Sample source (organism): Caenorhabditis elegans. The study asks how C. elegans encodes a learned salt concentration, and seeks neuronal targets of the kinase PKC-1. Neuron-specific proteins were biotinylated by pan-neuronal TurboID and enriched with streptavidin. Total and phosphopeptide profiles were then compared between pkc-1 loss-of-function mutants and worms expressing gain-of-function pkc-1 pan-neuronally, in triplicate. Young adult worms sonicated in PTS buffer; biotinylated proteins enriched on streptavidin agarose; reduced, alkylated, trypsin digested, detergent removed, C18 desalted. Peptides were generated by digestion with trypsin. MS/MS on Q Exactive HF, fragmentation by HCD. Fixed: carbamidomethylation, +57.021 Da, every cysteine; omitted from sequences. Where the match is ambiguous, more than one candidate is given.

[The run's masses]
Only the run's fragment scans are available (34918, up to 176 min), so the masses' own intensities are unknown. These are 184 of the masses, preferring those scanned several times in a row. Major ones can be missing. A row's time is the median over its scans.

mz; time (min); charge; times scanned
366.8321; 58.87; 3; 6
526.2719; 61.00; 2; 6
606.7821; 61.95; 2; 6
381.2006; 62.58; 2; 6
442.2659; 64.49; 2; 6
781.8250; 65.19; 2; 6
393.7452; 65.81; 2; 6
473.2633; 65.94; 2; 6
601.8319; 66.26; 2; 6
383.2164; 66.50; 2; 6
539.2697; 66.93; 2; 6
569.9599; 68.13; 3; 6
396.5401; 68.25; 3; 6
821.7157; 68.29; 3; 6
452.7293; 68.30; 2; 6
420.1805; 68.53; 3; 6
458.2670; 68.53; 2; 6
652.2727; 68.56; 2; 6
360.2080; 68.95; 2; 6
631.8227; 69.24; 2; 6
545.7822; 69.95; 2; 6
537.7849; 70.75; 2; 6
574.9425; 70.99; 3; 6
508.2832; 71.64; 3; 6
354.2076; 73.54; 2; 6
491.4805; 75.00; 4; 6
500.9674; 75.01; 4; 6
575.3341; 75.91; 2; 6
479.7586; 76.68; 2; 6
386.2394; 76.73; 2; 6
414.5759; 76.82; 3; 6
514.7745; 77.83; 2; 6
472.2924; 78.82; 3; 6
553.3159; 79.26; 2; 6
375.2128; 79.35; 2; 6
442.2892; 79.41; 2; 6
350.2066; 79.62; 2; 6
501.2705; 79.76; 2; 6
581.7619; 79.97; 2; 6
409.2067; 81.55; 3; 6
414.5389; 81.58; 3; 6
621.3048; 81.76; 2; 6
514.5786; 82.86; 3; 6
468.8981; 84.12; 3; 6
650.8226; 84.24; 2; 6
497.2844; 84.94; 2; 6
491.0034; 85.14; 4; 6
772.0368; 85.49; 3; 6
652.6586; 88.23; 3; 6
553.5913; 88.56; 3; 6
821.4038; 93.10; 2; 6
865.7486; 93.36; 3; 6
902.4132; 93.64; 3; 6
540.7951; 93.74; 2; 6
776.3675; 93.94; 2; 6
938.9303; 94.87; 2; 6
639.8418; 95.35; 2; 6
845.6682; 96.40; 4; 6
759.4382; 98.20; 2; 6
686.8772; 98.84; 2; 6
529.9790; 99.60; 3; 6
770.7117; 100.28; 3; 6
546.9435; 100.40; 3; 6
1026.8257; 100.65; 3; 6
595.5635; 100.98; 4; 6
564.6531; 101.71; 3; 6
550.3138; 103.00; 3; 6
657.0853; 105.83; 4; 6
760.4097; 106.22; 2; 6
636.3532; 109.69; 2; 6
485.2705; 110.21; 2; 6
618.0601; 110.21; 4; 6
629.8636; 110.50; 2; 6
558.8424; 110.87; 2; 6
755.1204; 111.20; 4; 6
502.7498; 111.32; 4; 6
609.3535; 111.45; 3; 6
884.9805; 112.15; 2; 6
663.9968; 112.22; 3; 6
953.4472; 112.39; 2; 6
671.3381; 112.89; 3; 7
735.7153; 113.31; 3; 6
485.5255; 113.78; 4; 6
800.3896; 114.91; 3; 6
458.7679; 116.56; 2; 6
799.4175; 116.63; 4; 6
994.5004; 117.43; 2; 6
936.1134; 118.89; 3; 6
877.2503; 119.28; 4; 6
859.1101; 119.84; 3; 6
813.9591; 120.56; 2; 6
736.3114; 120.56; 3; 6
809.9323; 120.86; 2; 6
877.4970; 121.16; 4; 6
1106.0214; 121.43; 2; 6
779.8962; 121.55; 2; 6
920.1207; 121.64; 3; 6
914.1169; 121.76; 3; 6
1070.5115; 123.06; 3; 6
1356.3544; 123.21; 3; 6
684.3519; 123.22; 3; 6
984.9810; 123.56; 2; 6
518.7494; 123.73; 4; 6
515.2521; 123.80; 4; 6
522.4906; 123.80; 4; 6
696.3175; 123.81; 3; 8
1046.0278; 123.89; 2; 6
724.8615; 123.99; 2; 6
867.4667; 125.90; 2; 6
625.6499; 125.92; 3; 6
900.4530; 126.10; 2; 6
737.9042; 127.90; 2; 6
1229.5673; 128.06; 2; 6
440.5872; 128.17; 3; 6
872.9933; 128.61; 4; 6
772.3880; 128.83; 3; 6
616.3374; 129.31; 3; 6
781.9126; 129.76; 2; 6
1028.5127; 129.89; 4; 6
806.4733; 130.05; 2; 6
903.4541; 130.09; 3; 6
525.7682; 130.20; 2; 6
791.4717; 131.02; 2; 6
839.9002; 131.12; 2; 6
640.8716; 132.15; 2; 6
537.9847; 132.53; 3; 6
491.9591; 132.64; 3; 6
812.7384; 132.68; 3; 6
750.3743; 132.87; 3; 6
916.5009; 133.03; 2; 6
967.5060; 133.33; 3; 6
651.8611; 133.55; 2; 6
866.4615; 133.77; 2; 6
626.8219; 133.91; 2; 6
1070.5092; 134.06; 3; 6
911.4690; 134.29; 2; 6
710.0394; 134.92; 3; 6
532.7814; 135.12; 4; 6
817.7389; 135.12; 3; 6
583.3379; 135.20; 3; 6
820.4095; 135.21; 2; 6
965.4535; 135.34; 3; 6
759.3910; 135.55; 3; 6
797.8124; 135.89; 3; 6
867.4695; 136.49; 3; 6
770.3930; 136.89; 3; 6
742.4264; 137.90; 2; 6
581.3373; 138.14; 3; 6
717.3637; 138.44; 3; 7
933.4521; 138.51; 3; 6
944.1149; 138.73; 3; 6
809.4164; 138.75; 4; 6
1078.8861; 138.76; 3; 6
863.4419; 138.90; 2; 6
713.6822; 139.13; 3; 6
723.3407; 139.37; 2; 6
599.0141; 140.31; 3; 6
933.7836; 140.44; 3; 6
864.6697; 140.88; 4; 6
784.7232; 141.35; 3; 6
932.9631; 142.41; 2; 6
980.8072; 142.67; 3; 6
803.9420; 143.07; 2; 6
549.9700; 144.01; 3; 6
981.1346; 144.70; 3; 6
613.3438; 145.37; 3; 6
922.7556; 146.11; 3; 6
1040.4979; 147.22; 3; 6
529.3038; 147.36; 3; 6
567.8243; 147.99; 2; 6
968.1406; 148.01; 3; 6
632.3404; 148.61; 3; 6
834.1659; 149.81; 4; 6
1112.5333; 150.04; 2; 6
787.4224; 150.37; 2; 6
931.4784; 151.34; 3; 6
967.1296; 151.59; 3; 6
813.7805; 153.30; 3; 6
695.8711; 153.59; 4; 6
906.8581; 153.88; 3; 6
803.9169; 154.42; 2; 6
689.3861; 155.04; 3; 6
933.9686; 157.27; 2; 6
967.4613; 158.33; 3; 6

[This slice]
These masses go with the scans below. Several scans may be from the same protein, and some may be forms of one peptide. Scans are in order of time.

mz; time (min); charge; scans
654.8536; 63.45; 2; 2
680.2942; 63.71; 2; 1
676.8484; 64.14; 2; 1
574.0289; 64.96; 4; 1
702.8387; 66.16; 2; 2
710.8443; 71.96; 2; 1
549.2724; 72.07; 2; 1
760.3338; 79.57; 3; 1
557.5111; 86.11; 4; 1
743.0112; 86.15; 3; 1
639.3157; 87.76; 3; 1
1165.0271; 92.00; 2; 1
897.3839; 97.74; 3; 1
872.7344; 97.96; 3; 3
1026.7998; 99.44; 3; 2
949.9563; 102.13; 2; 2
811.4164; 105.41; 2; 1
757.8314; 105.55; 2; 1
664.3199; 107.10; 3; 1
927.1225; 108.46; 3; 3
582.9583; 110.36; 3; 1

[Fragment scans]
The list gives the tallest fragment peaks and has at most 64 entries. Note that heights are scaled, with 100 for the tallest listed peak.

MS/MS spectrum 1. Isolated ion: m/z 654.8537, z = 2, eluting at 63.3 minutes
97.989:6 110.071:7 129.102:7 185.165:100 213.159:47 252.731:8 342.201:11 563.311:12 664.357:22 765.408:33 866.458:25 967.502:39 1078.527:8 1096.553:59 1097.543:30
Fragment assignments: y5+ at 563.31 | y6+ +T at 664.36 | y7+ +T at 765.41 | y8+ +T at 866.46 | y9+ +T at 967.50 | y10+ +E at 1096.55 | b2+ +VI at 213.16 | b3+ +E at 342.20 | y10-H2O+ at 1078.53 | a2+ at 185.17
Possible identities:
- VIETTTTTTVSR: secure
Source protein: AO13 ankyrin (unc-44, Q17343)

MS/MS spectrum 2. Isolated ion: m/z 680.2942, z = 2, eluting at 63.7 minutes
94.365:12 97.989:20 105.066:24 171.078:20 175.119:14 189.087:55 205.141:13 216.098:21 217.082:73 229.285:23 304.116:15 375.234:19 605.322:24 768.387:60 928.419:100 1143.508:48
Fragment assignments: y1+ +R at 175.12 | y3+ +TV at 375.23 | y5+ +TE at 605.32 | y6+ +Y at 768.39 | y7+ +C at 928.42 | y9+ +SQ at 1143.51 | b2+ +SE at 217.08 | b3+ +S at 304.12 | a2+ at 189.09 | int. SQ at 216.10
Possible identities:
- SESQCYTETVR: secure
Source protein: AO13 ankyrin (unc-44, Q17343)

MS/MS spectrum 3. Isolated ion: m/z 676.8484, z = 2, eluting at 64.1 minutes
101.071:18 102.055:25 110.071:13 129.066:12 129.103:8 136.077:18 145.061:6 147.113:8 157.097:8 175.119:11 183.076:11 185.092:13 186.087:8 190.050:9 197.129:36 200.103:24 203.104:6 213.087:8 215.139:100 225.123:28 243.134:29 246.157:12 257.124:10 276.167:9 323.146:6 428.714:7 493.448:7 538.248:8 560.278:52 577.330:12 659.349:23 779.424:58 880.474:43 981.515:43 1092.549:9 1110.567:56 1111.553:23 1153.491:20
Fragment assignments: y1+ +R at 175.12 | y2+ +T at 276.17 | y5+ +TTV at 577.33 | y7+ +TT at 779.42 | y8+ +T at 880.47 | y9+ +T at 981.52 | y10+ +E at 1110.57 | b2+ +EI at 243.13 | y10-H2O+ at 1092.55 | b2-H2O+ at 225.12 | a1+ at 102.06 | a2+ at 215.14 | int. TT-H2O at 185.09 | int. TT at 203.10
Possible identities:
- EIETTTTTTVTR: secure
Source protein: AO13 ankyrin (unc-44, Q17343)

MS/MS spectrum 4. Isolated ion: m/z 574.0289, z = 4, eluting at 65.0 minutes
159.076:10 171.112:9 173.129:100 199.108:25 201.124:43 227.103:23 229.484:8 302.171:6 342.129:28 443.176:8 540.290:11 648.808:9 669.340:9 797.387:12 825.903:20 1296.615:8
Fragment assignments: y4+ at 540.29 | y5+ +E at 669.34 | y6+ +Q at 797.39 | y11+ at 1296.62 | y11++ at 648.81 | y14++ +PEK at 825.90 | b2+ +SL at 201.12 | b3+ +T at 302.17 | a2+ at 173.13 | int. TP-CO at 171.11 | int. TP at 199.11 | int. PE at 227.10 | int. PED at 342.13 | int. TPED at 443.18
Possible identities:
- SLTPEDPEKPTDSVQEHQQK: probable
Source protein: AO13 ankyrin (unc-44, Q17343)

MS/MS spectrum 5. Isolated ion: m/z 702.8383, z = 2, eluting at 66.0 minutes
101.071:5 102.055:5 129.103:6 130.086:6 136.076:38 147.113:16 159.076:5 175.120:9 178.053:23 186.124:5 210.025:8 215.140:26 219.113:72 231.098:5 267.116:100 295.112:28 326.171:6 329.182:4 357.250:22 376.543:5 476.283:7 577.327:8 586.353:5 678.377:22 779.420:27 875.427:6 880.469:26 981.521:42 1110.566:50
Fragment assignments: y1+ +R at 175.12 | y4+ +TVT at 476.28 | y5+ +T at 577.33 | y6+ +T at 678.38 | y7+ +T at 779.42 | y8+ +T at 880.47 | y9+ +T at 981.52 | y10+ +E at 1110.57 | b2+ +YM at 295.11 | a2+ at 267.12 | int. ET at 231.10 | imm. E at 102.06 | imm. Y at 136.08
Possible identities:
- YMETTTTTTVTR: secure
Source protein: AO13 ankyrin (unc-44, Q17343)

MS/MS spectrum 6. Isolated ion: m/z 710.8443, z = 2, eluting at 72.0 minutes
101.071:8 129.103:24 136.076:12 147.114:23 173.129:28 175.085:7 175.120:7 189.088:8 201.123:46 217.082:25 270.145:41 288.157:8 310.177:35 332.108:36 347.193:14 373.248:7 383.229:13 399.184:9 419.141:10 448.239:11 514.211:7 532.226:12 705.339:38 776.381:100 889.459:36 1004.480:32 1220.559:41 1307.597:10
Fragment assignments: y1+ +K at 147.11 | y3+ +AE at 347.19 | y4+ +T at 448.24 | y6+ +EQ at 705.34 | y7+ +A at 776.38 | y8+ +I at 889.46 | y9+ +D at 1004.48 | y11+ +SE at 1220.56 | y12+ +S at 1307.60 | b2+ +LS at 201.12 | b3+ +S at 288.16 | b5+ +ED at 532.23 | y1-H2O+ at 129.10 | b3-H2O+ at 270.15 | b4-H2O+ at 399.18 | b5-H2O+ at 514.21 | a2+ at 173.13 | int. SE-CO at 189.09 | int. SE at 217.08 | int. SED at 332.11 | int. SSED at 419.14 | imm. Q at 101.07
Possible identities:
- LSSEDIAEQTAEK: secure
Source protein: AO13 ankyrin (unc-44, Q17343)

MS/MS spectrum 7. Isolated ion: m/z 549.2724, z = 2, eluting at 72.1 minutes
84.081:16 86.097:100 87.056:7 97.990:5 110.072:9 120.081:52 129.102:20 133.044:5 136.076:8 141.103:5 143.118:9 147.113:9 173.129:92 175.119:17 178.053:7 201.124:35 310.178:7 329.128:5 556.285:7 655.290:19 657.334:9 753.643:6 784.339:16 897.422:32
Fragment assignments: y1+ +K at 147.11 | y2+ +Y at 310.18 | y5+ +SEE at 655.29 | y6+ +E at 784.34 | y7+ +I at 897.42 | b2+ +SI at 201.12 | y1-H2O+ at 129.10 | a2+ at 173.13 | imm. K-NH3 at 84.08 | imm. L/I at 86.10 | imm. Y at 136.08
Possible identities:
- SIIESEEYK: secure
Source protein: AO13 ankyrin (unc-44, Q17343)

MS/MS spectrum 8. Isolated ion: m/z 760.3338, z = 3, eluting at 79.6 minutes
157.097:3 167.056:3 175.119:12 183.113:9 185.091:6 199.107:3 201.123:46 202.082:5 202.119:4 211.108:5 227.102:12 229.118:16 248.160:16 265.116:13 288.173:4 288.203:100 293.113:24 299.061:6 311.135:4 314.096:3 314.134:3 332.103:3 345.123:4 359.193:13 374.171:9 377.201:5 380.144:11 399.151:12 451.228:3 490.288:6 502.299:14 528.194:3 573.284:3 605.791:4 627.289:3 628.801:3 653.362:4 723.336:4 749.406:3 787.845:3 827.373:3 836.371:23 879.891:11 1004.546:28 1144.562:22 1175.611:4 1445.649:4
Fragment assignments: y2+ +TK at 248.16 | y3+ +E at 377.20 | y4+ +I at 490.29 | y9+ at 1144.56 | y12+ +GDE at 1445.65 | y12++ at 723.34 | y13++ +E at 787.85 | y14++ +P at 836.37 | y15++ +S at 879.89 | b2+ +EV at 229.12 | y3-H2O+ at 359.19 | y7-NH3++ at 451.23 | y14-H2O++ at 827.37 | b2-H2O+ at 211.11 | b3-H2O+ at 374.17 | a2+ at 201.12 | int. ESP at 314.13 | int. YES at 380.14 | int. PEGD at 399.15 | int. PEGDE at 528.19
Possible identities:
- EVYESPEGDEPEQHYIETK: probable
Source protein: AO13 ankyrin (unc-44, Q17343)

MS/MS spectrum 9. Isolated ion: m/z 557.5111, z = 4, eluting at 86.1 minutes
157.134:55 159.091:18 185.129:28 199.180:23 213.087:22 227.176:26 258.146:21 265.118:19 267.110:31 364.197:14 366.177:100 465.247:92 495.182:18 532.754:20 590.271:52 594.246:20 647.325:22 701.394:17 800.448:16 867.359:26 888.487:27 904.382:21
Fragment assignments: y9++ at 532.75 | y10++ +D at 590.27 | b2+ +EH at 267.11 | b3+ +V at 366.18 | b4+ +V at 465.25 | y2-H2O+ at 258.15 | int. PD at 213.09
Possible identities:
- EHVVPDEEIDSGRMDELEK: probable
Source protein: AO13 ankyrin (unc-44, Q17343)

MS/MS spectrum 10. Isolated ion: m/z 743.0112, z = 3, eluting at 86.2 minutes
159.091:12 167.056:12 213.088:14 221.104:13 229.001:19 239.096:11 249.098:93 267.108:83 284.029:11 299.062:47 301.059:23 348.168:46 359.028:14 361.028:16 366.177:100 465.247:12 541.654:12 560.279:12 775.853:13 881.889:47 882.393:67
Same neutral mass as scan 9, at another charge and at about the same time. Shared peaks include that scan's b2+, b3+ and b4+.
Fragment assignments: y13++ at 775.85 | y15++ +PD at 881.89 | b2+ +EH at 267.11 | b3+ +V at 366.18 | b4+ +V at 465.25 | b2-H2O+ at 249.10 | b3-H2O+ at 348.17 | int. PD at 213.09 | y15++ isotope at 882.39
Possible identities:
- EHVVPDEEIDSGRMDELEK: uncertain
Source protein: AO13 ankyrin (unc-44, Q17343), if the peptide is right

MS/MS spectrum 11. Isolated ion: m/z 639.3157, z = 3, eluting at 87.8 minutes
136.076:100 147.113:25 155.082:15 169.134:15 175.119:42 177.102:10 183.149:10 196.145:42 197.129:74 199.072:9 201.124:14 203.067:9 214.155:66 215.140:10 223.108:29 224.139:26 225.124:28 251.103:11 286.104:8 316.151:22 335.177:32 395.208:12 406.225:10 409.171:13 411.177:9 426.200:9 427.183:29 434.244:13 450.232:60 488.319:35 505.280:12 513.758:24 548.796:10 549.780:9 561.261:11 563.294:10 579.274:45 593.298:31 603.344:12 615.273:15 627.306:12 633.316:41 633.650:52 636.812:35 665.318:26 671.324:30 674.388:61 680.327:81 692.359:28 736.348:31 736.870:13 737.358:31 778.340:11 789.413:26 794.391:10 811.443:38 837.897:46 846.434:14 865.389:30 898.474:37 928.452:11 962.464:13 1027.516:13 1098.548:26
Fragment assignments: y1+ +R at 175.12 | y4+ +TVI at 488.32 | y5+ +D at 603.34 | y6+ +A at 674.39 | y7+ +H at 811.44 | y7++ at 406.23 | y8+ +S at 898.47 | y9+ +E at 1027.52 | y10+ +A at 1098.55 | y10++ at 549.78 | y11++ +S at 593.30 | y12++ +S at 636.81 | y13++ +S at 680.33 | y14++ +L at 736.87 | y15++ +D at 794.39 | y16++ +S at 837.90 | y13-H2O++ at 671.32 | b2-H2O+ at 224.14 | b2-NH3+ at 225.12 | b4-H2O+ at 426.20 | b4-NH3+ at 427.18 | b6-NH3+ at 627.31 | a2+ at 214.16 | precursor-H2O+++ at 633.32 | int. LS at 201.12 | int. SD at 203.07 | int. LSD at 316.15 | precursor-H2O+++ isotope at 633.65
Possible identities:
- QLSDLSSSAESHADTVIR: secure
Source protein: AO13 ankyrin (unc-44, Q17343)
Probable second peptide in the scan: GFCHLYSGQEACAVGMK [z=3] - y1+ at 147.11 | y3+ at 335.18 | y4+ at 434.24 | y5+ at 505.28 | b5+ at 615.27 | y7+ at 736.35 | y8+ at 865.39

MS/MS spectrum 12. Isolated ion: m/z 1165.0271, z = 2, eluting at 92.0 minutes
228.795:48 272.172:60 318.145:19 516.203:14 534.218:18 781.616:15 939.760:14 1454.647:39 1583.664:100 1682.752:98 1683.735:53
Fragment assignments: y2+ +PR at 272.17 | y13+ at 1454.65 | y14+ +E at 1583.66 | y15+ +V at 1682.75 | b5+ at 534.22 | b5-H2O+ at 516.20 | int. GPY at 318.15
Possible identities:
- SEGPYIVESTDYAQTSAEEPR: probable
Source protein: AO13 ankyrin (unc-44, Q17343)

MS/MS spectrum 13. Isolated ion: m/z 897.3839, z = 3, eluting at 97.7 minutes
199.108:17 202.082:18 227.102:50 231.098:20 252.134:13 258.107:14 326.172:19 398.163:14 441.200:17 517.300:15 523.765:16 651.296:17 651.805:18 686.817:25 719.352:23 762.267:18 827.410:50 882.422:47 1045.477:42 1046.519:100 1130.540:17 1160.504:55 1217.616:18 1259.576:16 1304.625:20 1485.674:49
Fragment assignments: y4+ at 517.30 | y6+ +SD at 719.35 | y7+ +Y at 882.42 | y8+ +Y at 1045.48 | y9+ +D at 1160.50 | y10+ +V at 1259.58 | y12+ +PE at 1485.67 | b2+ +QE at 258.11 | b6+ at 762.27 | int. PEV at 326.17
Possible identities:
- QESCQEISNEPEVDYYSDLQEK: probable
Source protein: AO13 ankyrin (unc-44, Q17343)

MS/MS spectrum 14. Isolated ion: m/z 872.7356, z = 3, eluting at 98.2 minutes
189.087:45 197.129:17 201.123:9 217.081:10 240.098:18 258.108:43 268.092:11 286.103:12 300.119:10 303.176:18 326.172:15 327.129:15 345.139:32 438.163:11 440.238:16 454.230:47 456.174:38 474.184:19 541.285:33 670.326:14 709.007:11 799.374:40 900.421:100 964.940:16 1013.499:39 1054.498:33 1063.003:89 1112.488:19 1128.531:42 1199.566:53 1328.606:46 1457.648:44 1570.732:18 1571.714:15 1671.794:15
Fragment assignments: y2+ +QR at 303.18 | y3+ +H at 440.24 | y4+ +T at 541.29 | y5+ +E at 670.33 | y6+ +E at 799.37 | y7+ +T at 900.42 | y8+ +I at 1013.50 | y9+ +D at 1128.53 | y10+ +A at 1199.57 | y11+ +E at 1328.61 | y12+ +E at 1457.65 | y13+ +L at 1570.73 | y14+ +T at 1671.79 | y16++ +EQ at 964.94 | y18++ +PV at 1063.00 | b2+ +TS at 189.09 | y18-NH3++ at 1054.50 | b3-H2O+ at 258.11 | b4-H2O+ at 345.14 | b5-H2O+ at 474.18 | int. PV at 197.13 | int. SE at 217.08 | int. EPV at 326.17 | int. PVEQ at 454.23
Possible identities:
- TSSSEPVEQTLEEADITEETHQR: secure
Source protein: AO13 ankyrin (unc-44, Q17343)

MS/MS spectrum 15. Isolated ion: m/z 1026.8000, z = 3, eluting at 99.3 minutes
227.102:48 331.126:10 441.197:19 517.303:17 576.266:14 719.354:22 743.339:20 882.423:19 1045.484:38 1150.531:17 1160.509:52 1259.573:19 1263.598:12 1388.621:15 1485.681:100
Compared with scan 13, this peptide measures about 388.25 Da heavier. Shared peaks include that scan's y4+, y6+, y7+, y8+, y9+, y10+ and y12+. Moved by the same mass: scan 13's b6+ to 1150.53 (b9+ here).
Fragment assignments: y4+ at 517.30 | y6+ +SD at 719.35 | y7+ +Y at 882.42 | y8+ +Y at 1045.48 | y9+ +D at 1160.51 | y10+ +V at 1259.57 | y11+ +E at 1388.62 | y12+ +P at 1485.68 | y12++ at 743.34 | b9+ at 1150.53 | b10+ +I at 1263.60 | int. EP at 227.10 | int. SNE at 331.13 | int. PEVD at 441.20
Possible identities:
- FLKQESCQEISNEPEVDYYSDLQEK: probable
Source protein: AO13 ankyrin (unc-44, Q17343)

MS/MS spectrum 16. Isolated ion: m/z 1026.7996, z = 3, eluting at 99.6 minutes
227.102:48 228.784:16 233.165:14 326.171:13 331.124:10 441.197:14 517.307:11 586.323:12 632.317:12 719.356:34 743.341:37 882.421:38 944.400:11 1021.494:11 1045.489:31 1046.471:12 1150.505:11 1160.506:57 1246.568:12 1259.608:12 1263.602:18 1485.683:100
Same precursor as scan 15 and at about the same time. Shared peaks include scan 15's b9+, b10+, y6+, y7+, y8+, y9+, y12+ and y12++.
Fragment assignments: y5+ at 632.32 | y6+ +S at 719.36 | y7+ +Y at 882.42 | y8+ +Y at 1045.49 | y9+ +D at 1160.51 | y12+ +PEV at 1485.68 | y12++ at 743.34 | b4+ at 517.31 | b8+ at 1021.49 | b9+ +E at 1150.51 | b10+ +I at 1263.60 | b10-NH3+ at 1246.57 | a2+ at 233.17 | int. EP at 227.10 | int. PEV at 326.17 | int. SNE at 331.12 | int. PEVD at 441.20
Possible identities:
- FLKQESCQEISNEPEVDYYSDLQEK: probable
Source protein: AO13 ankyrin (unc-44, Q17343)

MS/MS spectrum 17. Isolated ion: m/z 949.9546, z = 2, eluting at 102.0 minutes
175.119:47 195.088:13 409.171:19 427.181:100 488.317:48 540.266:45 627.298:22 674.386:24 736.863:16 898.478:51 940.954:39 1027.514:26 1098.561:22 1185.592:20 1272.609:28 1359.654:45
Relative to scan 11, this peptide measures about 17.03 Da lighter. The peaks in common include scan 11's y1+, y4+, y6+, y8+, y9+, y10+ and y14++.
Fragment assignments: y1+ +R at 175.12 | y4+ +TVI at 488.32 | y6+ +AD at 674.39 | y8+ +SH at 898.48 | y9+ +E at 1027.51 | y10+ +A at 1098.56 | y11+ +S at 1185.59 | y12+ +S at 1272.61 | y13+ +S at 1359.65 | y14++ +L at 736.86 | b4+ at 427.18 | b5+ +L at 540.27 | b6+ +S at 627.30 | b4-H2O+ at 409.17 | precursor-H2O++ at 940.95
Possible identities:
- [Gln->pyro-Glu]-QLSDLSSSAESHADTVIR: secure
Source protein: AO13 ankyrin (unc-44, Q17343)

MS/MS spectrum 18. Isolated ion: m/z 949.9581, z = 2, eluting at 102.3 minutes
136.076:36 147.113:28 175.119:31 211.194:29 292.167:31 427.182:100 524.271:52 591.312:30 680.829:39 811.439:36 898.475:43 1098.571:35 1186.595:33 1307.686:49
Same precursor as scan 17 and at about the same time. Recurring here: scan 17's b4+, y1+ and y8+.
Fragment assignments: y1+ +R at 175.12 | y7+ at 811.44 | y8+ +S at 898.48 | b4+ at 427.18
Possible identities:
- [Gln->pyro-Glu]-QLSDLSSSAESHADTVIR: probable
Source protein: AO13 ankyrin (unc-44, Q17343)

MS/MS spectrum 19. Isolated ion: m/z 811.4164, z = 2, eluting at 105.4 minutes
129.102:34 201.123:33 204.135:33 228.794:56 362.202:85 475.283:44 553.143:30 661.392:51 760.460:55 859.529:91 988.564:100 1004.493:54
Fragment assignments: y2+ +GK at 204.14 | y4+ +SA at 362.20 | y5+ +I at 475.28 | y7+ +SV at 661.39 | y8+ +V at 760.46 | y9+ +V at 859.53 | y10+ +E at 988.56 | y1-H2O+ at 129.10 | int. SL at 201.12
Possible identities:
- SGSSDSLEVVSVISAGK: probable
Source protein: AO13 ankyrin (unc-44, Q17343)

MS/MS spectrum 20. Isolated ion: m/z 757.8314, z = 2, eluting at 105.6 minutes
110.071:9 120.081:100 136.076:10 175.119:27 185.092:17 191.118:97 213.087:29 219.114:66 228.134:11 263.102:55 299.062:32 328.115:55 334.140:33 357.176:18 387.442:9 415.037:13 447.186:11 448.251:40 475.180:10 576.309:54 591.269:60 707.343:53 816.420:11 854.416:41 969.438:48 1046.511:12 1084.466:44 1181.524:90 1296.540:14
Fragment assignments: y1+ +R at 175.12 | y4+ +TTA at 448.25 | y5+ +Q at 576.31 | y6+ +M at 707.34 | y7+ +F at 854.42 | y8+ +D at 969.44 | y9+ +D at 1084.47 | y10+ +P at 1181.52 | y10++ at 591.27 | y11+ +D at 1296.54 | b2+ +AF at 219.11 | b3+ +D at 334.14 | a2+ at 191.12 | int. DP-CO at 185.09 | int. DP at 213.09 | int. FD at 263.10 | int. DPD at 328.12 | int. FDPD at 475.18 | imm. F at 120.08
Possible identities:
- AFDPDDFMQTTAR: secure
Source protein: AO13 ankyrin (unc-44, Q17343)

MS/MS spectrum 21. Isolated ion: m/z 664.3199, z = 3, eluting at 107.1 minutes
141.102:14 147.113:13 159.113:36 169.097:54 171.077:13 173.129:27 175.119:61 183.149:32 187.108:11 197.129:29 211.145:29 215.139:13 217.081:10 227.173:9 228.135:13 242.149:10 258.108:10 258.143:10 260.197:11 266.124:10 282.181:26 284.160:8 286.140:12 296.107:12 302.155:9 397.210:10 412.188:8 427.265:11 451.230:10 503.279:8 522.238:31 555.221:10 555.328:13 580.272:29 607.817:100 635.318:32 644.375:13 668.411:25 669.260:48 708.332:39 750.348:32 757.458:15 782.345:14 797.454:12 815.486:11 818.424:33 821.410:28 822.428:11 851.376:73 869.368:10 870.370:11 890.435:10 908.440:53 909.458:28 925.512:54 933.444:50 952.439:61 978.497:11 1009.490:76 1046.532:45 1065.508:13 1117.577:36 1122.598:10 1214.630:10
Fragment assignments: y1+ +R at 175.12 | y3+ +FE at 451.23 | y4+ +E at 580.27 | y5+ +Q at 708.33 | y6+ +L at 821.41 | y7+ +S at 908.44 | y8+ +T at 1009.49 | y9+ +L at 1122.60 | b2+ +HQ at 266.12 | b5+ +SSD at 555.22 | b6+ +N at 669.26 | b7+ +L at 782.35 | b8+ +S at 869.37 | y7-H2O+ at 890.44 | b8-H2O+ at 851.38 | b10-H2O+ at 1065.51 | b8+ isotope at 870.37
Possible identities:
- HQSSDNLSLTSLQEFER: secure
Source protein: AO13 ankyrin (unc-44, Q17343)

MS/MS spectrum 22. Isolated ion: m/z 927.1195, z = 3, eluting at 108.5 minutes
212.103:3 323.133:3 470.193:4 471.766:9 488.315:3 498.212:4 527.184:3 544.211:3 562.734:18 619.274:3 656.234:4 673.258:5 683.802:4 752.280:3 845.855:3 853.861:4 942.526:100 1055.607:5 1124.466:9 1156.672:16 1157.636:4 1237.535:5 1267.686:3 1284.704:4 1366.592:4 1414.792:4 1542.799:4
Fragment assignments: y4+ at 488.32 | y8+ at 942.53 | y8++ at 471.77 | y9+ +I at 1055.61 | y10+ +T at 1156.67 | y11+ +Q at 1284.70 | y13+ +EE at 1542.80 | b4+ at 544.21 | b5+ +E at 673.26 | b8++ +PPQ at 498.21 | b9+ +E at 1124.47 | b9++ at 562.73 | b10+ +I at 1237.54 | b10++ at 619.27 | b11+ +E at 1366.59 | b11++ at 683.80 | y11-NH3+ at 1267.69 | b4-NH3+ at 527.18 | b5-NH3+ at 656.23 | b14-H2O++ at 853.86
Possible identities:
- QYHDEPPQEIEEQTIPEEVTVLR: secure
Source protein: AO13 ankyrin (unc-44, Q17343)

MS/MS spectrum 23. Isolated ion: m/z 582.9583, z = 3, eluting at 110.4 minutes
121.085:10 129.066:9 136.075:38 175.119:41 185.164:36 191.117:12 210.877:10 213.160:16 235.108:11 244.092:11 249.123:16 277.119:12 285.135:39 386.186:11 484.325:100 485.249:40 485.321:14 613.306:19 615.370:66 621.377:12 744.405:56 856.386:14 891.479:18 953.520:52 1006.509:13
Fragment assignments: y1+ +R at 175.12 | y4+ +PVI at 484.33 | y5+ +M at 615.37 | y6+ +E at 744.41 | y7+ +F at 891.48 | y8+ +D at 1006.51 | b2+ +HF at 285.14 | b3+ +T at 386.19 | b4+ +V at 485.25 | b5+ +Q at 613.31 | b7+ +QD at 856.39 | int. VI-CO at 185.16 | int. VI at 213.16 | int. QD at 244.09 | int. FT at 249.12 | int. FE at 277.12
Possible identities:
- HFTVQQDFEMPVIR: secure
Source protein: AO13 ankyrin (unc-44, Q17343)

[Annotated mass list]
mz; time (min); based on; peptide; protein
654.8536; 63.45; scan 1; VIETTTTTTVSR; unc-44
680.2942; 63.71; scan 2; SESQCYTETVR; unc-44
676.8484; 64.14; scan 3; EIETTTTTTVTR; unc-44
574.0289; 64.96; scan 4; SLTPEDPEKPTDSVQEHQQK; unc-44
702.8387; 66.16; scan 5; YMETTTTTTVTR; unc-44
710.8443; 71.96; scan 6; LSSEDIAEQTAEK; unc-44
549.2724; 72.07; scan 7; SIIESEEYK; unc-44
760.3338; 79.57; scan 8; EVYESPEGDEPEQHYIETK; unc-44
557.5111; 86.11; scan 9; EHVVPDEEIDSGRMDELEK; unc-44
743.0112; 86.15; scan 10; EHVVPDEEIDSGRMDELEK (uncertain); unc-44, if the peptide is right
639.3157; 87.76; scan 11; QLSDLSSSAESHADTVIR; unc-44
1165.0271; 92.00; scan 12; SEGPYIVESTDYAQTSAEEPR; unc-44
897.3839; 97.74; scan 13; QESCQEISNEPEVDYYSDLQEK; unc-44
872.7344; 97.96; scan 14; TSSSEPVEQTLEEADITEETHQR; unc-44
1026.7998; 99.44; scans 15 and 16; FLKQESCQEISNEPEVDYYSDLQEK; unc-44
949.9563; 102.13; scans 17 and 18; [Gln->pyro-Glu]-QLSDLSSSAESHADTVIR; unc-44
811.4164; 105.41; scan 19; SGSSDSLEVVSVISAGK; unc-44
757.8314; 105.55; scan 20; AFDPDDFMQTTAR; unc-44
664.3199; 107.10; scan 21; HQSSDNLSLTSLQEFER; unc-44
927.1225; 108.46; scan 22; QYHDEPPQEIEEQTIPEEVTVLR; unc-44
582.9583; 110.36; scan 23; HFTVQQDFEMPVIR; unc-44

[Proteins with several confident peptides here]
- Scans 1, 2, 3, 4, 5, 6, 7, 8, 9, 11, 12, 13, 14, 15, 16, 17, 18, 19, 20, 21, 22 and 23: 19 peptides of AO13 ankyrin (unc-44, Q17343). These scans cover residues 4518-4528, 4580-4621, 4701-4712, 4823-4834, 4926-4944, 4960-4971, 5292-5312, 5455-5463, 5858-5880, 6030-6042, 6161-6185, 6359-6385, 6526-6543, 6549-6565, 6573-6592 and 6668-6684 of its 6994 residues. Scan 10 may belong here too.